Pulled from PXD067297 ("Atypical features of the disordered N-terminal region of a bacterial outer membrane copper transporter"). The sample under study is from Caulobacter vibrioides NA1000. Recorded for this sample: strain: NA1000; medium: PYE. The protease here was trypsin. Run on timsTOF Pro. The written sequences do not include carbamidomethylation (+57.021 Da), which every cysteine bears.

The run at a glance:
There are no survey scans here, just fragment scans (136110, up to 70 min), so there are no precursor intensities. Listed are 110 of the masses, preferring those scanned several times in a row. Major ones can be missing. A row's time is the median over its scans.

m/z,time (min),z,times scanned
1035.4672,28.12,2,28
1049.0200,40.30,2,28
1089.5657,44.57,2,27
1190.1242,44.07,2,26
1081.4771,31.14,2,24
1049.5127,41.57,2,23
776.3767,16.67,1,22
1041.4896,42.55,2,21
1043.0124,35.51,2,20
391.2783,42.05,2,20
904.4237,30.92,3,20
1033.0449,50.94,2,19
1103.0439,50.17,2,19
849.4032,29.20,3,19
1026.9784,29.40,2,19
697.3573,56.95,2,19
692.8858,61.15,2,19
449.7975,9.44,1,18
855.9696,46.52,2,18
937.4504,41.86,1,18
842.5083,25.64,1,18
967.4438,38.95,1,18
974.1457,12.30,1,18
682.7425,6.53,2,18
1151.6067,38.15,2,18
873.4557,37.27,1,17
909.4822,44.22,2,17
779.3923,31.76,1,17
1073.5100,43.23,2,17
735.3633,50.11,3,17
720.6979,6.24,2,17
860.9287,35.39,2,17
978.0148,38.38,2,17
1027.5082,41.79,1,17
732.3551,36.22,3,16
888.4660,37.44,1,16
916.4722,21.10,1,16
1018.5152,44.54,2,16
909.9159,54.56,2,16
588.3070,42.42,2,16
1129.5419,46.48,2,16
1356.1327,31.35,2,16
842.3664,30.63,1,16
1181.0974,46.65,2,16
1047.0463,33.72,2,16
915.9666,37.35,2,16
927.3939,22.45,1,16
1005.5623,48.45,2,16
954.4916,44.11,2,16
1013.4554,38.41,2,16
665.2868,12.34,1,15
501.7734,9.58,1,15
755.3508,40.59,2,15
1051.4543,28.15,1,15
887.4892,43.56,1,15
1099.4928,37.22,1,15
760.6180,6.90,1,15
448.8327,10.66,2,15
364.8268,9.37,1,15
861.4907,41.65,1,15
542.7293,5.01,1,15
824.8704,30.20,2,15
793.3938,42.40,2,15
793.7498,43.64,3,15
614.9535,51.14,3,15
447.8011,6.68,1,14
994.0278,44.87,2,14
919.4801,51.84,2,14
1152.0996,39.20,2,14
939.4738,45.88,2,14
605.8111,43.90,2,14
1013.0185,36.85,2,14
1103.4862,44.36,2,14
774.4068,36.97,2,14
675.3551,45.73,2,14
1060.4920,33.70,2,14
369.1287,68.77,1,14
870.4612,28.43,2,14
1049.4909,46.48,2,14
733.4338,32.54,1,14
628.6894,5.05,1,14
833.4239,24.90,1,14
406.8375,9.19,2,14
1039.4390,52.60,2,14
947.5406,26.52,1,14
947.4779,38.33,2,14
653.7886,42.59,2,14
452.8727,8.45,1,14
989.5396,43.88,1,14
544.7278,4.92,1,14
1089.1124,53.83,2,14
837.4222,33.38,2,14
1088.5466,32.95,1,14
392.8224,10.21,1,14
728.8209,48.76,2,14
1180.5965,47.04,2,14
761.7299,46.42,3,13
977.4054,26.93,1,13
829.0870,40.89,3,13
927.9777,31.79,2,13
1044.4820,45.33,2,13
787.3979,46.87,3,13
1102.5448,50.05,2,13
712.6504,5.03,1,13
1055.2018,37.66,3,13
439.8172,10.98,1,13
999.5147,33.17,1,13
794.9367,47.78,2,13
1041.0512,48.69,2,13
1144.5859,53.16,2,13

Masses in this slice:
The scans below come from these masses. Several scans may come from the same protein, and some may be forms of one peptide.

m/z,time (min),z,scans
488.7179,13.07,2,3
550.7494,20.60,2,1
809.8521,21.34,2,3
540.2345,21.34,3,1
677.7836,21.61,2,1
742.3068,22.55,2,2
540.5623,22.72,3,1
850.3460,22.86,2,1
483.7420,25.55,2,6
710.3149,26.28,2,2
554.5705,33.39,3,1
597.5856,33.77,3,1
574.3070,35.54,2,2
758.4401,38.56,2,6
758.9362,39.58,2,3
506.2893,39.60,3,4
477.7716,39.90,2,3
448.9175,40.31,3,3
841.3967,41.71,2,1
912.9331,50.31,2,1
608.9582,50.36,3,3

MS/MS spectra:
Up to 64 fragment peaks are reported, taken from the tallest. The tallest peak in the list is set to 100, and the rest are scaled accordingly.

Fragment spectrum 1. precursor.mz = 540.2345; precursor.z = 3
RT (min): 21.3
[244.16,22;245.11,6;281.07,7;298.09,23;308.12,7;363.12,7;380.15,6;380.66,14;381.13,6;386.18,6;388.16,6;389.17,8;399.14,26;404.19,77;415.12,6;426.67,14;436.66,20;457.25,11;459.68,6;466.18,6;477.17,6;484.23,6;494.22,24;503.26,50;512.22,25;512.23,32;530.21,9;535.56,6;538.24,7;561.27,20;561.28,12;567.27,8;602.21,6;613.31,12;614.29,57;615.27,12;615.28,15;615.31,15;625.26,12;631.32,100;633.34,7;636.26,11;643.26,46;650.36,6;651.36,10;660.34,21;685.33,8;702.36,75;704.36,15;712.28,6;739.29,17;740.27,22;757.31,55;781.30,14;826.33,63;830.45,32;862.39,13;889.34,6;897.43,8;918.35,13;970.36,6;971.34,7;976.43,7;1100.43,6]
Assignments: {"y2+": 244.16, "b2+": 298.09, "b3-H2O+": 381.13, "y3-H2O+": 386.18, "b3+": 399.14, "y3+": 404.19, "a4+": 484.23, "b4-H2O+": 494.22, "y4+": 503.26, "b4+": 512.23, "y5-NH3+": 614.29, "a5+": 615.27, "b5-H2O+": 625.26, "y5+": 631.32, "b5+": 643.26, "y6-NH3+": 685.33, "y6+": 702.36, "b6-H2O+": 739.29, "b6+": 757.31, "y7+": 862.39, "b8-H2O+": 970.36, "b8-NH3+": 971.34, "y8+": 976.43}
Assignment: CHTIMNCAQVCPK
Match probability: 99%

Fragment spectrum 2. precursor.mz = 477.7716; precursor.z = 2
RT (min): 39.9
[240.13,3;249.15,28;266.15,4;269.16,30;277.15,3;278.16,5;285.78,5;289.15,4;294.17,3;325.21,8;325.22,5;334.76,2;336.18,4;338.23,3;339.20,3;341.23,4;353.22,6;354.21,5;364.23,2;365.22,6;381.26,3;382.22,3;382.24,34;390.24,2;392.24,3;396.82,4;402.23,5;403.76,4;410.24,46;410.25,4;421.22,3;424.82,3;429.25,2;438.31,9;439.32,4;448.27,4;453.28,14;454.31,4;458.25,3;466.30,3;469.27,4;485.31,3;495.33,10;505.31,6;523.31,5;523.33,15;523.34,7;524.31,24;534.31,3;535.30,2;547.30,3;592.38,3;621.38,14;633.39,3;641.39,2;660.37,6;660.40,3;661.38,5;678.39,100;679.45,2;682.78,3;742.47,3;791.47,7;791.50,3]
Assignments: {"int. PAA": 240.13, "a2+": 249.15, "y2+": 269.16, "b2+": 277.15, "y3-H2O+": 364.23, "y3+": 382.24, "y4+": 453.28, "int. PAALL": 466.30, "y5+": 524.31, "y6+": 621.38, "y7+": 678.39, "y8+": 791.47}
Assignment: YLGPAALLH
Match probability: 99%

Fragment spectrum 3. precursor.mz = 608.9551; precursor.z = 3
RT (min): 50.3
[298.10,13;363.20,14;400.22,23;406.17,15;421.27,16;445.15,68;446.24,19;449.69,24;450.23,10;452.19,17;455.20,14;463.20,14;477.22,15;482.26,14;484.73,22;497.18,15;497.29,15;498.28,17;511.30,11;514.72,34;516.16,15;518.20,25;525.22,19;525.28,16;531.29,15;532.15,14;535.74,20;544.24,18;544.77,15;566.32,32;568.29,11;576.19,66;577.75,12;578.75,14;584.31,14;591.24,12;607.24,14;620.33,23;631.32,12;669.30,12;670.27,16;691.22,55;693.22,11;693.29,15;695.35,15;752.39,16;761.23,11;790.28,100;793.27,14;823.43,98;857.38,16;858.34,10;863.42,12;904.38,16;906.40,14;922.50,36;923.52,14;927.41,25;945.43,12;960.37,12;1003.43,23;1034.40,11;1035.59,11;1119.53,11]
Assignments: {"y3+": 445.15, "b5-NH3+": 450.23, "y7++": 452.19, "b6+": 566.32, "y4+": 576.19, "b7-NH3+": 620.33, "y5+": 691.22, "b8+": 752.39, "y6+": 790.28, "b9+": 823.43, "b10+": 922.50, "b11+": 1035.59}
Assignment: APLGQVADAVIVDMHCE
Match probability: 99%

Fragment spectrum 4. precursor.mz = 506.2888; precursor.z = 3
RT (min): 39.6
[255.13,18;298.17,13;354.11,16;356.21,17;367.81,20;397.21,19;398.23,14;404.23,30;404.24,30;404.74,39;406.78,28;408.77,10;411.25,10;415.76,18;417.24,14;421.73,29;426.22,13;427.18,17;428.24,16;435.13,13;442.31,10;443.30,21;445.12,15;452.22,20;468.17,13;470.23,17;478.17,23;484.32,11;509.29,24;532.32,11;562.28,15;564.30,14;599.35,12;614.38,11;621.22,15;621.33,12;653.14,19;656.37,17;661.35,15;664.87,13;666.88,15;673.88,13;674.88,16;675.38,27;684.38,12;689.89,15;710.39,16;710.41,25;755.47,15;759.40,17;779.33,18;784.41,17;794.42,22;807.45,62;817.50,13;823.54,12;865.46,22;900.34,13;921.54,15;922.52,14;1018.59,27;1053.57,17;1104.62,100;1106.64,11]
Assignments: {"int. ISP": 298.17, "y7++": 404.23, "y4+": 442.31, "y9++": 509.29, "int. PHMPV": 562.28, "y12-H2O++": 664.87, "y12++": 673.88, "b7+": 710.41, "b8+": 807.45, "y10+": 1104.62}
Assignment: AVQ(+0.98)ISPLPHMPVVK
Match probability: 65%

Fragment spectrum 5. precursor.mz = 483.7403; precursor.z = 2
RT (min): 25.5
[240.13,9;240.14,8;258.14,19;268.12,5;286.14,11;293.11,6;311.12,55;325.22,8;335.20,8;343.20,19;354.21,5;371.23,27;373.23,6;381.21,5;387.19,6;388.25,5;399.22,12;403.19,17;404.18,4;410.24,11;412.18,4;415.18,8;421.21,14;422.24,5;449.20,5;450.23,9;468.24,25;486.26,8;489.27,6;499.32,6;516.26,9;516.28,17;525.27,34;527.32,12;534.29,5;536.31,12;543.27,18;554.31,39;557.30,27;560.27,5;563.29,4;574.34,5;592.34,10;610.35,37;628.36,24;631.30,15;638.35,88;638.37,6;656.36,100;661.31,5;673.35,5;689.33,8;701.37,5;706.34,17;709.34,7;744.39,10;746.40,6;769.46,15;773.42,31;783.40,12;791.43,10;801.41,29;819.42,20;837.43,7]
Assignments: {"b2-H2O+": 240.13, "b2+": 258.14, "int. LDG": 286.14, "y2-H2O+": 293.11, "y2+": 311.12, "b3+": 371.23, "int. LDGL": 399.22, "b4-H2O+": 468.24, "b4+": 486.26, "b5-H2O+": 525.27, "b5+": 543.27, "a6+": 628.36, "b6-H2O+": 638.35, "b6+": 656.36, "y6+": 709.34, "a7+": 791.43, "b7-H2O+": 801.41, "b7+": 819.42, "y7+": 837.43}
Assignment: EKLDGLYE
Match probability: 99%

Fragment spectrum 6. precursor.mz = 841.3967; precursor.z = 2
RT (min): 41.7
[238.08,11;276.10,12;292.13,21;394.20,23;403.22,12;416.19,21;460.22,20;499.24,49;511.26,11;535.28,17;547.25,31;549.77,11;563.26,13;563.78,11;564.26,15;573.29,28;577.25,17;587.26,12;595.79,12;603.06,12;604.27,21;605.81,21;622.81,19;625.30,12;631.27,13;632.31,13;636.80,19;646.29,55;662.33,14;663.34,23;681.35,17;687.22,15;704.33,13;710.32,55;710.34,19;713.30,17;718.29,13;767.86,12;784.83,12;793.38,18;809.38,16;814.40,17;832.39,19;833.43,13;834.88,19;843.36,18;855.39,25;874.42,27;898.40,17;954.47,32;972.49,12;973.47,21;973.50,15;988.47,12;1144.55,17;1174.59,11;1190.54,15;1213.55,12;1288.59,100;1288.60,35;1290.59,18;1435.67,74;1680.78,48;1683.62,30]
Assignments: {"b2+": 292.13, "y3+": 394.20, "int. VCGV": 416.19, "b4+": 460.22, "b5+": 547.25, "b6+": 604.27, "y6+": 710.32, "y7+": 809.38, "parent-H2O++": 832.39, "b9-H2O+": 855.39, "b10-H2O+": 954.47, "b10+": 972.49, "b13+": 1288.60, "b14+": 1435.67}
Assignment: YQPASGPATVCGVFVE
Match probability: 99%

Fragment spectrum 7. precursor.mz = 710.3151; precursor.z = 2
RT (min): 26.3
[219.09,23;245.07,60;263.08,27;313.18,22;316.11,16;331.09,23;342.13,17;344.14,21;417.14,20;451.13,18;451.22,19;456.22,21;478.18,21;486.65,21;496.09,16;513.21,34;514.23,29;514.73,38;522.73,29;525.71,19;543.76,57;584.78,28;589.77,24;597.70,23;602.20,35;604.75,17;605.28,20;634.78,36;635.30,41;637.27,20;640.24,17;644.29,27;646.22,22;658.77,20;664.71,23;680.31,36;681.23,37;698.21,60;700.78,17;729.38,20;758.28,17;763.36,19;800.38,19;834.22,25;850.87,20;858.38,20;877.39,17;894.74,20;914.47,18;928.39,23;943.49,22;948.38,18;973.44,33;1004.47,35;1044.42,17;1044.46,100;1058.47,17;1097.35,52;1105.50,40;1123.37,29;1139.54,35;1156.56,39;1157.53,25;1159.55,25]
Assignments: {"b2+": 245.07, "y2+": 263.08, "b3+": 316.11, "b10-NH3++": 514.23, "b10++": 522.73, "y10-H2O++": 543.76, "b12-H2O++": 634.78, "b12-NH3++": 635.30, "y12-NH3++": 644.29, "b8+": 858.38, "b9+": 973.44, "b10+": 1044.46, "b11-H2O+": 1139.54, "b11+": 1157.53}
Assignment: DEATGDRLDALED
Match probability: 95%

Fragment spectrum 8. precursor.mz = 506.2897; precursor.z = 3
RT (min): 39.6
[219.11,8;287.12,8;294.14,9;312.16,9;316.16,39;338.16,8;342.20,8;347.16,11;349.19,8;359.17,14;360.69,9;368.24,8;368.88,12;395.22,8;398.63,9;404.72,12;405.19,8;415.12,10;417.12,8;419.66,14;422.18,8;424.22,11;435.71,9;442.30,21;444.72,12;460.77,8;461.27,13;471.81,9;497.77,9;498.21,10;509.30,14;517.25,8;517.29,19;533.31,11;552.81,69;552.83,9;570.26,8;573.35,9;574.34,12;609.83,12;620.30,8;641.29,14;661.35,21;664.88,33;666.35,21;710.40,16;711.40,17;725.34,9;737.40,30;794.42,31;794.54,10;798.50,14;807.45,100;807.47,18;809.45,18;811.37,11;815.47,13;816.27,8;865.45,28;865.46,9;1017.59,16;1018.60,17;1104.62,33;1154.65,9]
Assignments: {"int. VQ(+0.98)I": 342.20, "b4-H2O+": 395.22, "y4+": 442.30, "y8++": 460.77, "y9++": 509.30, "y10++": 552.81, "y5+": 573.35, "int. PHMPVV": 661.35, "y12-H2O++": 664.88, "b7+": 710.40, "b8+": 807.45, "y9+": 1017.59, "y9+ iso1": 1018.60, "y10+": 1104.62}
Assignment: AVQ(+0.98)ISPLPHMPVVK
Match probability: 60%
Lower-ranked matches: AVQISPLPHMPVVK as its M+1 isotope - 30%

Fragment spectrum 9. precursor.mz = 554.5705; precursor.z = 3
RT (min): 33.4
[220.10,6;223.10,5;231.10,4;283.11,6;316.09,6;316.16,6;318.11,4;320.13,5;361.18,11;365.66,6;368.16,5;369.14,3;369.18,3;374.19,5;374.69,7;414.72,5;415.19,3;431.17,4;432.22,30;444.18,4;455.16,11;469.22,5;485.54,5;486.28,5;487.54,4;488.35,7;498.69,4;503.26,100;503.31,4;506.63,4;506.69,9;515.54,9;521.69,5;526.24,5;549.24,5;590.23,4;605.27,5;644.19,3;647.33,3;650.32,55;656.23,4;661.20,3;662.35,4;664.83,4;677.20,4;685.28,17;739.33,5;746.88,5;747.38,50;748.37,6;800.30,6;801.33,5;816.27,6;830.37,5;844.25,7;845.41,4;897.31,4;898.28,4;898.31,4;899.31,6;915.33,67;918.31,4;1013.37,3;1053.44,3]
Assignments: {"int. PFA": 316.16, "int. MDA": 318.11, "y3+": 361.18, "y7++": 374.19, "y4-NH3+": 415.19, "y4+": 432.22, "y5+": 503.26, "b9++": 506.69, "y6+": 650.32, "b6+": 685.28, "y7+": 747.38, "b7+": 800.30, "b8-H2O+": 897.31, "b8-H2O+ iso1": 898.31, "b8+": 915.33}
Assignment: VHMDAMDDPFAAADR
Match probability: 99%

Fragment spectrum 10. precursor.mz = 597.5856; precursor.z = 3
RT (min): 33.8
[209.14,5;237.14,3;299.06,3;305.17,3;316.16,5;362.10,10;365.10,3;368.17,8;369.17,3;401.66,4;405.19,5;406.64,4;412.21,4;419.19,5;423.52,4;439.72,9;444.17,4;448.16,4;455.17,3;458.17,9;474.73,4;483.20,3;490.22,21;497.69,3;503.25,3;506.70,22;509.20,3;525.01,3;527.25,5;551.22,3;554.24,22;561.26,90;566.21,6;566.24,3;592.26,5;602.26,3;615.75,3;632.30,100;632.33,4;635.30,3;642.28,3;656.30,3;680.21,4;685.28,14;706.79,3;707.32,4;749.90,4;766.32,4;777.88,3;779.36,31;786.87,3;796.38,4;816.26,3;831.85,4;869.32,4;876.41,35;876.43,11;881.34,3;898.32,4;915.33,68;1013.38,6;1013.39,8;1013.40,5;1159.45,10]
Compared with scan 9, the neutral mass is about 129.05 Da heavier. Recurring here: scan 9's b6+, b8+ and b9++. Moved by the same mass: that scan's y3+ to 490.22 (y4+ here), y4+ to 561.26 (y5+ here), y5+ to 632.30 (y6+ here), y6+ to 779.36 (y7+ here), y7+ to 876.41 (y8+ here).
Assignments: {"a2+": 209.14, "b2+": 237.14, "int. PFA": 316.16, "int. MDD": 362.10, "b3+": 368.17, "y3+": 419.19, "int. HMDA": 455.17, "b8++": 458.17, "b4+": 483.20, "y4+": 490.22, "b9-H2O++": 497.69, "b9++": 506.70, "b5+": 554.24, "y5+": 561.26, "b11++": 615.75, "y6+": 632.30, "b6+": 685.28, "y7+": 779.36, "y8+": 876.41, "b8+": 915.33, "b10+": 1159.45}
Assignment: VHMDAMDDPFAAADRE
Match probability: 99%

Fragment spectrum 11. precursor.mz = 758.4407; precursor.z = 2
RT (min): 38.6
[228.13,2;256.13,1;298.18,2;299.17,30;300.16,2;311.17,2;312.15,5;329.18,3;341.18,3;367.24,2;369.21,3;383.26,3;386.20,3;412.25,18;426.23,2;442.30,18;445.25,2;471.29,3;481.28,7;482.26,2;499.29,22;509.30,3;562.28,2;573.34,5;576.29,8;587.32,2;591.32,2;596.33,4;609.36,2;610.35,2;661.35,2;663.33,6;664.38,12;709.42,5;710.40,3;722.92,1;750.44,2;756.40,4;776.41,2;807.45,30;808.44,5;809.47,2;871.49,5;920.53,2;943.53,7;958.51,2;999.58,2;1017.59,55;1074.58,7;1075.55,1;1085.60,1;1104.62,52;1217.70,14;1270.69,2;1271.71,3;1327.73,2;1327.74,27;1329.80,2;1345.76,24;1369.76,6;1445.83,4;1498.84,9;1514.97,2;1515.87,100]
Assignments: {"int. ISP": 298.18, "b3+": 299.17, "int. QIS-H2O": 311.17, "int. QIS": 329.18, "b4+": 412.25, "int. QISP": 426.23, "y4+": 442.30, "int. PLPH": 445.25, "a5+": 471.29, "b5-H2O+": 481.28, "b5-NH3+": 482.26, "b5+": 499.29, "y9++": 509.30, "int. PHMPV": 562.28, "y5+": 573.34, "int. PLPHM": 576.29, "b6+": 596.33, "y11++": 609.36, "int. PHMPVV": 661.35, "y12-H2O++": 664.38, "b7+": 709.42, "y6+": 710.40, "y13++": 722.92, "y7+": 807.45, "y8+": 920.53, "b9+": 943.53, "y9+": 1017.59, "b10+": 1074.58, "y10+": 1104.62, "y11+": 1217.70, "b12+": 1270.69, "y12-H2O+": 1327.74, "y12+": 1345.76, "b13+": 1369.76, "parent+": 1515.87}
Assignment: AVQISPLPHMPVVK
Match probability: 99%

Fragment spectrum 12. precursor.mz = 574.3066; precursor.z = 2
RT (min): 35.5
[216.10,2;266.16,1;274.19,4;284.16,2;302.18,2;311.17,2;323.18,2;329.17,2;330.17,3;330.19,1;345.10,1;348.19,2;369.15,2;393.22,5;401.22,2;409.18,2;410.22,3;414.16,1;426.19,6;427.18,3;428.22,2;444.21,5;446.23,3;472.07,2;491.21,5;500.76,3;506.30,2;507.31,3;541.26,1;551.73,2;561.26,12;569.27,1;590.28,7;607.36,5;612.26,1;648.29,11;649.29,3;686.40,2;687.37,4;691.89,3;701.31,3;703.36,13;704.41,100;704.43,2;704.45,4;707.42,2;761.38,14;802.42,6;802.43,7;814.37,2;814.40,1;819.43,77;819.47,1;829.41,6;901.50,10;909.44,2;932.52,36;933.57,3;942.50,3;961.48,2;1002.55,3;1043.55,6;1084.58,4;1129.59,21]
Assignments: {"b2+": 216.10, "b3-H2O+": 311.17, "y3+": 393.22, "y7-H2O++": 401.22, "y7++": 410.22, "b4-H2O+": 426.19, "b4-NH3+": 427.18, "b4+": 444.21, "y4+": 506.30, "b5+": 541.26, "y5+": 607.36, "y6-H2O+": 686.40, "y6-NH3+": 687.37, "y6+": 704.41, "y7-NH3+": 802.42, "y7+": 819.43, "y8+": 932.52}
Assignment: NTIDPTLAFR
Match probability: 99%

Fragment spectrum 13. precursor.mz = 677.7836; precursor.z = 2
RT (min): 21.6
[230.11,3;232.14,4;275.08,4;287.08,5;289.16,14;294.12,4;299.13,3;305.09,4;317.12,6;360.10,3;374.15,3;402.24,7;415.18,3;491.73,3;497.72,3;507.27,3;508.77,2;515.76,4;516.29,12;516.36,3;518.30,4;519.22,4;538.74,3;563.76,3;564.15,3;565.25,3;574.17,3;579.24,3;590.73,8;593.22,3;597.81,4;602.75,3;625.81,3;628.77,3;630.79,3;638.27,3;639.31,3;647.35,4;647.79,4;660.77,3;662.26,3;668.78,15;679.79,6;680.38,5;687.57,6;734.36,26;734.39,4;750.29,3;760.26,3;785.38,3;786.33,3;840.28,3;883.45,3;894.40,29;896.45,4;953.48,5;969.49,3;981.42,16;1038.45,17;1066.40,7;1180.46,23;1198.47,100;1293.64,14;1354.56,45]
Assignments: {"y2+": 232.14, "y3+": 289.16, "b4+": 374.15, "y4+": 402.24, "y5+": 516.29, "y11-H2O++": 590.73, "parent-H2O++": 668.78, "y7+": 734.36, "y8+": 894.40, "y9+": 981.42, "y10+": 1038.45, "b10+": 1066.40, "b12+": 1180.46, "y11+": 1198.47, "parent+": 1354.56}
Assignment: GVCGSCSMNIGGR
Match probability: 99%

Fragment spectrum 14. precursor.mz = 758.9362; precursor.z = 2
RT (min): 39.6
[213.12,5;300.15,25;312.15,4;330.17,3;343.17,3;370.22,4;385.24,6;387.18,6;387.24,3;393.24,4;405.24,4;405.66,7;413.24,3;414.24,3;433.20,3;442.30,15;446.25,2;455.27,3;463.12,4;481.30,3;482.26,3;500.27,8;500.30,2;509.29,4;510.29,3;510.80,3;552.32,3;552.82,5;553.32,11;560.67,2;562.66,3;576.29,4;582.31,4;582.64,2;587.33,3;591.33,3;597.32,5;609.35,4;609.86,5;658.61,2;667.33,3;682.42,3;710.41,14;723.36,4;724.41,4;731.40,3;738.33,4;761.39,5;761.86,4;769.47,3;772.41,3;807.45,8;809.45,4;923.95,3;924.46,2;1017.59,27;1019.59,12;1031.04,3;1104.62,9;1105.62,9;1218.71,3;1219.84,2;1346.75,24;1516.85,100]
Against scan 11, the neutral mass is about 0.99 Da heavier. The peaks in common include that scan's y4+, y9+, y9++, y10+ and y11++. Moved by the same mass: scan 11's b3+ to 300.15, b4+ to 413.24, b5+ to 500.27, b6+ to 597.32, b7+ to 710.41.
Assignments: {"b3+": 300.15, "b4+": 413.24, "y4+": 442.30, "b5-H2O+": 482.26, "b5+": 500.27, "y9++": 509.29, "y10++": 552.82, "int. PLPHM": 576.29, "b6+": 597.32, "y11++": 609.35, "b7+": 710.41, "b8+": 807.45, "y9+": 1017.59, "y10+": 1104.62, "y10+ iso1": 1105.62, "y12+": 1346.75, "parent+": 1516.85}
Assignment: AVQ(+0.98)ISPLPHMPVVK
Match probability: 99%

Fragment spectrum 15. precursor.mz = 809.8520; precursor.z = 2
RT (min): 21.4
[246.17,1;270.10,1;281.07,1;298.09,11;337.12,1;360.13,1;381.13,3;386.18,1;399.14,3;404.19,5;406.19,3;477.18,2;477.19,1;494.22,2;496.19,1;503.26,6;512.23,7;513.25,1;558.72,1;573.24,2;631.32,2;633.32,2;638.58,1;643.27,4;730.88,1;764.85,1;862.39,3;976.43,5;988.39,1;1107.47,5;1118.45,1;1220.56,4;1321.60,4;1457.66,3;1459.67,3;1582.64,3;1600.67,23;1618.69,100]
Same neutral mass as scan 1, at another charge and at about the same time. The peaks in common include that scan's b3+, b4+, b5+, y3+, y4+, y5+, y7+ and y8+.
Assignments: {"a2+": 270.10, "b2+": 298.09, "b3-H2O+": 381.13, "y3-H2O+": 386.18, "b3+": 399.14, "y3+": 404.19, "b4-H2O+": 494.22, "y4+": 503.26, "b4+": 512.23, "b9++": 558.72, "y5+": 631.32, "b5+": 643.27, "y7+": 862.39, "y8+": 976.43, "b8+": 988.39, "y9+": 1107.47, "y10+": 1220.56, "y11+": 1321.60, "parent+": 1618.69}
Assignment: CHTIMNCAQVCPK
Match probability: 99%

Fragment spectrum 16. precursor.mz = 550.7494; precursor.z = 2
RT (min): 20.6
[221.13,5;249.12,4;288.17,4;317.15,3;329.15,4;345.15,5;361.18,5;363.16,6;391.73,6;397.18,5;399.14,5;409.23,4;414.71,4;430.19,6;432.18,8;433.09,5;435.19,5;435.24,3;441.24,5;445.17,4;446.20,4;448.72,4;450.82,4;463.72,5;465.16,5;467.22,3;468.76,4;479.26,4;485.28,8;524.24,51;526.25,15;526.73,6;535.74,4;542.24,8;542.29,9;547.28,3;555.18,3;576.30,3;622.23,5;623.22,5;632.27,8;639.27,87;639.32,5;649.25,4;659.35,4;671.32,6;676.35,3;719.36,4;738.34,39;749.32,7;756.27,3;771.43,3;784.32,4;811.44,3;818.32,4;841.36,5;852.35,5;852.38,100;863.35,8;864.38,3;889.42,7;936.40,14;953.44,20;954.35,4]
Assignments: {"a2+": 221.13, "b2+": 249.12, "b3-H2O+": 345.15, "b3+": 363.16, "int. TNVD": 430.19, "int. DGYE": 465.16, "y3+": 467.22, "y4+": 524.24, "parent-NH3++": 542.24, "y5-NH3+": 622.23, "y5+": 639.27, "y6+": 738.34, "y7+": 852.38, "y8-NH3+": 936.40}
Assignment: FTNVDGYER
Match probability: 99%

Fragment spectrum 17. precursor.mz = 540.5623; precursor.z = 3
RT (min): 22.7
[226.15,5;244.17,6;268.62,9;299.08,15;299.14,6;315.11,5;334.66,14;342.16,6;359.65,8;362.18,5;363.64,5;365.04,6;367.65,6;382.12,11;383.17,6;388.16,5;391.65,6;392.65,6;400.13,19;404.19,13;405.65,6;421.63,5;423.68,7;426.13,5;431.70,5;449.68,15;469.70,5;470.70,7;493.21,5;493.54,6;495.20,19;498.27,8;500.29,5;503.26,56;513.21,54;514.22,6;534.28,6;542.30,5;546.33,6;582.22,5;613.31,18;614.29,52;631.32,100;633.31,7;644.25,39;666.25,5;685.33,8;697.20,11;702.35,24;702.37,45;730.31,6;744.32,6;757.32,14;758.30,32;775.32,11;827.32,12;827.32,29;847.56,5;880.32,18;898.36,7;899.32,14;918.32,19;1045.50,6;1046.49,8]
Assignments: no ion series assigned
Assignment: no reliable match

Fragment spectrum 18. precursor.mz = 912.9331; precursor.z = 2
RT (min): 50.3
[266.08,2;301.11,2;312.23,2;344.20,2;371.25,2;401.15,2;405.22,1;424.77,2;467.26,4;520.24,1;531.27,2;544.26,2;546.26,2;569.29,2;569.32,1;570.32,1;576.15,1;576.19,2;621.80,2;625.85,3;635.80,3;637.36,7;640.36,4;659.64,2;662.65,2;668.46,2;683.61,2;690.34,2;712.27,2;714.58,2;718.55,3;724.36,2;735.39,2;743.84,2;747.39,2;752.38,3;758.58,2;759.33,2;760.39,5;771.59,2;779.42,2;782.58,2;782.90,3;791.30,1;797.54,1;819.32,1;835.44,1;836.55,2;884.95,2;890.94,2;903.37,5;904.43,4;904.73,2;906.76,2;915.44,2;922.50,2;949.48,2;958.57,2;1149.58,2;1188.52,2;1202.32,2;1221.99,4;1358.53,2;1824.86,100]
Same neutral mass as scan 3, at another charge and at about the same time. Recurring here: that scan's b8+, b10+ and y4+.
Assignments: {"b5+": 467.26, "y4+": 576.19, "b7+": 637.36, "y13++": 743.84, "b8+": 752.38, "y7+": 903.37, "parent-NH3++": 904.43, "b10+": 922.50, "y10+": 1188.52, "parent+": 1824.86}
Assignment: APLGQVADAVIVDMHCE
Match probability: 60%

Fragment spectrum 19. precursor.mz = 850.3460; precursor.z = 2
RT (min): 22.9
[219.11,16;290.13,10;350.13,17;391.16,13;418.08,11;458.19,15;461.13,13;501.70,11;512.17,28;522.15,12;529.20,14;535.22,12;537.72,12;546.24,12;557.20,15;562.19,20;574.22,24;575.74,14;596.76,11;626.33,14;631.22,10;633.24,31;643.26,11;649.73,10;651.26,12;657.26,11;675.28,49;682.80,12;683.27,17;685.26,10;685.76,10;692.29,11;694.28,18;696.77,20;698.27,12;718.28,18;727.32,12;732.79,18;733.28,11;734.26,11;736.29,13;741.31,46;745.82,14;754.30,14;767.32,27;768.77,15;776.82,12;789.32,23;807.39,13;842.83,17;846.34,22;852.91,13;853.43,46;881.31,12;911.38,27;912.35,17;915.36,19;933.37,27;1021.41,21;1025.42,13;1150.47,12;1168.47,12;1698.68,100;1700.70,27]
Assignments: {"int. SFD": 350.13, "a5+": 546.24, "b5-NH3+": 557.20, "b5+": 574.22, "b6-H2O+": 657.26, "b6+": 675.28, "y7+": 767.32, "b7+": 789.32, "b8+": 846.34, "y9+": 911.38, "b9-H2O+": 915.36, "b9+": 933.37, "y10+": 1025.42}
Assignment: INCDATNGSSFDQAAE
Match probability: 75%

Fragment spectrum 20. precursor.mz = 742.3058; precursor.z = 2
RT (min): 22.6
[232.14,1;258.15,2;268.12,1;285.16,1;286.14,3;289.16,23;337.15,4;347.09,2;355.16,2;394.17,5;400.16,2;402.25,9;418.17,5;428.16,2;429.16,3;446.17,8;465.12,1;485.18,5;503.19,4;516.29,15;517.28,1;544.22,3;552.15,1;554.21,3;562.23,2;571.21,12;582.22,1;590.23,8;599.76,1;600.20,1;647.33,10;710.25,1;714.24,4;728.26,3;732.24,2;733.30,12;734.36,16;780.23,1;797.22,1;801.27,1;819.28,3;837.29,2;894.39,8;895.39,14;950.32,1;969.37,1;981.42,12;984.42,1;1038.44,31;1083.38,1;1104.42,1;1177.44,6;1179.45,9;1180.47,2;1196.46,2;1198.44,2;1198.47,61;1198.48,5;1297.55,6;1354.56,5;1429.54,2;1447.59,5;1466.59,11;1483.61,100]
Compared with scan 13, the neutral mass is about 129.04 Da heavier. Shared peaks include that scan's y3+, y4+, y5+, y7+, y8+, y9+, y10+ and y11+. Moved by the same mass: that scan's b4+ to 503.19 (b5+ here).
Assignments: {"y2+": 232.14, "a3+": 258.15, "int. NIG": 285.16, "b3+": 286.14, "y3+": 289.16, "y4+": 402.25, "a4+": 418.17, "b4-H2O+": 428.16, "b4+": 446.17, "int. CGSC": 465.12, "b5-H2O+": 485.18, "b5+": 503.19, "y5+": 516.29, "b6+": 590.23, "y6+": 647.33, "b7-H2O+": 732.24, "parent-H2O++": 733.30, "y7+": 734.36, "b8-H2O+": 819.28, "b8+": 837.29, "y8+": 894.39, "b9-H2O+": 950.32, "y9+": 981.42, "y10+": 1038.44, "b11-H2O+": 1177.44, "y11-H2O+": 1180.47, "y11+": 1198.48, "y12+": 1297.55, "y13+": 1354.56, "parent+": 1483.61}
Assignment: EGVCGSCSMNIGGR
Match probability: 99%

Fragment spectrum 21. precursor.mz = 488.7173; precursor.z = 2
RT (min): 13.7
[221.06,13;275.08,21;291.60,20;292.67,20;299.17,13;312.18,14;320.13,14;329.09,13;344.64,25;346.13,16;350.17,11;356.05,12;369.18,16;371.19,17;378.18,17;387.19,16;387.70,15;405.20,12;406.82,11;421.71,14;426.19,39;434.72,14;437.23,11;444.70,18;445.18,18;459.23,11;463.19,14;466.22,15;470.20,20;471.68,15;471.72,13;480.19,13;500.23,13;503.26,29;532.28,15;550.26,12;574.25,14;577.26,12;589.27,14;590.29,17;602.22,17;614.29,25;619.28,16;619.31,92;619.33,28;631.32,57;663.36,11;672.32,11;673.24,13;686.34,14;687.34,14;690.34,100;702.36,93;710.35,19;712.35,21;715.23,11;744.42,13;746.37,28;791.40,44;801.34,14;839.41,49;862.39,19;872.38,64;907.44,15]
Compared with scan 1, the neutral mass is about 642.26 Da lighter. The peaks in common include that scan's y4+, y5+, y6+ and y7+.
Assignments: {"b2+": 275.08, "b3-NH3+": 329.09, "y4+": 503.26, "y5-NH3+": 614.29, "y5+": 631.32, "y6+": 702.36, "y7+": 862.39}
Assignment: NCAQVCPK
Match probability: 98%

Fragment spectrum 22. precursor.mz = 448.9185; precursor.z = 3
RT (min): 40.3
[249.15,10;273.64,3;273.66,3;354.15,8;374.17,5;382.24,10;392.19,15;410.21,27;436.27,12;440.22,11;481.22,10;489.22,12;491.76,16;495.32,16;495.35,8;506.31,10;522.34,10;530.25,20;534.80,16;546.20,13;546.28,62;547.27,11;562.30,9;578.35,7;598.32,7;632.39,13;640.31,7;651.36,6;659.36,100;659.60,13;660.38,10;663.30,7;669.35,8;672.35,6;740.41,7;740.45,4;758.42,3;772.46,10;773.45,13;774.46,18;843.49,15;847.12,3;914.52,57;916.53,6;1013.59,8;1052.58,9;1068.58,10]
Against scan 2, the neutral mass is about 390.21 Da heavier. Shifted by that mass: scan 2's y2+ to 659.36 (y5+ here), y3+ to 772.46 (y6+ here), y4+ to 843.49 (y7+ here), y5+ to 914.52 (y8+ here), y7+ to 1068.58 (y10+ here).
Assignments: {"y4++": 273.64, "y3-NH3+": 392.19, "y10++": 534.80, "y4+": 546.28, "y5+": 659.36, "y6+": 772.46, "y7+": 843.49, "y8+": 914.52, "y10+": 1068.58}
Assignment: YLGPAALLHAYR
Match probability: 99%

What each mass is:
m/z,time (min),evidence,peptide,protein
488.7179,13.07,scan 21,NCAQVCPK,Succinate dehydrogenase iron-sulfur subunit (A0A0H3CC40)
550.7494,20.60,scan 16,FTNVDGYER,cpaL
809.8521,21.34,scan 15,CHTIMNCAQVCPK,Succinate dehydrogenase iron-sulfur subunit (A0A0H3CC40)
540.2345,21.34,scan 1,CHTIMNCAQVCPK,Succinate dehydrogenase iron-sulfur subunit (A0A0H3CC40)
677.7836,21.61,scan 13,GVCGSCSMNIGGR,Succinate dehydrogenase iron-sulfur subunit (A0A0H3CC40)
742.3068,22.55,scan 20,EGVCGSCSMNIGGR,Succinate dehydrogenase iron-sulfur subunit (A0A0H3CC40)
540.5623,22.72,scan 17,no label,-
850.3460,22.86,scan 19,INCDATNGSSFDQAAE (uncertain),"cpaL, if the peptide is right"
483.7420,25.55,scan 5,EKLDGLYE,Succinate dehydrogenase iron-sulfur subunit (A0A0H3CC40)
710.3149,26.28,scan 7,DEATGDRLDALED,Succinate dehydrogenase iron-sulfur subunit (A0A0H3CC40)
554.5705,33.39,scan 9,VHMDAMDDPFAAADR,Metallophosphatase domain protein (A0A0H3CEN8)
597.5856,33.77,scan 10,VHMDAMDDPFAAADRE,Metallophosphatase domain protein (A0A0H3CEN8)
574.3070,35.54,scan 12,NTIDPTLAFR,Succinate dehydrogenase iron-sulfur subunit (A0A0H3CC40)
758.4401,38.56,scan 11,AVQISPLPHMPVVK,Succinate dehydrogenase iron-sulfur subunit (A0A0H3CC40)
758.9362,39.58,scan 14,AVQ(+0.98)ISPLPHMPVVK,Succinate dehydrogenase iron-sulfur subunit (A0A0H3CC40)
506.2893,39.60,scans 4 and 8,AVQ(+0.98)ISPLPHMPVVK (uncertain),"Succinate dehydrogenase iron-sulfur subunit (A0A0H3CC40), if the peptide is right"
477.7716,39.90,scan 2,YLGPAALLH,Succinate dehydrogenase iron-sulfur subunit (A0A0H3CC40)
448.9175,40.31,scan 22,YLGPAALLHAYR,Succinate dehydrogenase iron-sulfur subunit (A0A0H3CC40)
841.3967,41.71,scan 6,YQPASGPATVCGVFVE,Metallophosphatase domain protein (A0A0H3CEN8)
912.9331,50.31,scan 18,APLGQVADAVIVDMHCE (uncertain),"Metallophosphatase domain protein (A0A0H3CEN8), if the peptide is right"
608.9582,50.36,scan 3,APLGQVADAVIVDMHCE,Metallophosphatase domain protein (A0A0H3CEN8)

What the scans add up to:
- Scans 1, 2, 5, 7, 8, 11, 12, 13, 14, 15, 20, 21 and 22: 10 peptides of Succinate dehydrogenase iron-sulfur subunit (CCNA_03641, A0A0H3CC40). These scans cover residues 68-77, 82-95, 111-124, 163-170, 191-202, 209-221 and 228-240 of its 260 residues. Scan 4 may belong here too.
- Scans 3, 6, 9 and 10: 4 peptides of Metallophosphatase domain protein (CCNA_03353, A0A0H3CEN8). These scans cover residues 126-141, 145-161 and 235-250 of its 277 residues. Scan 18 may belong here too.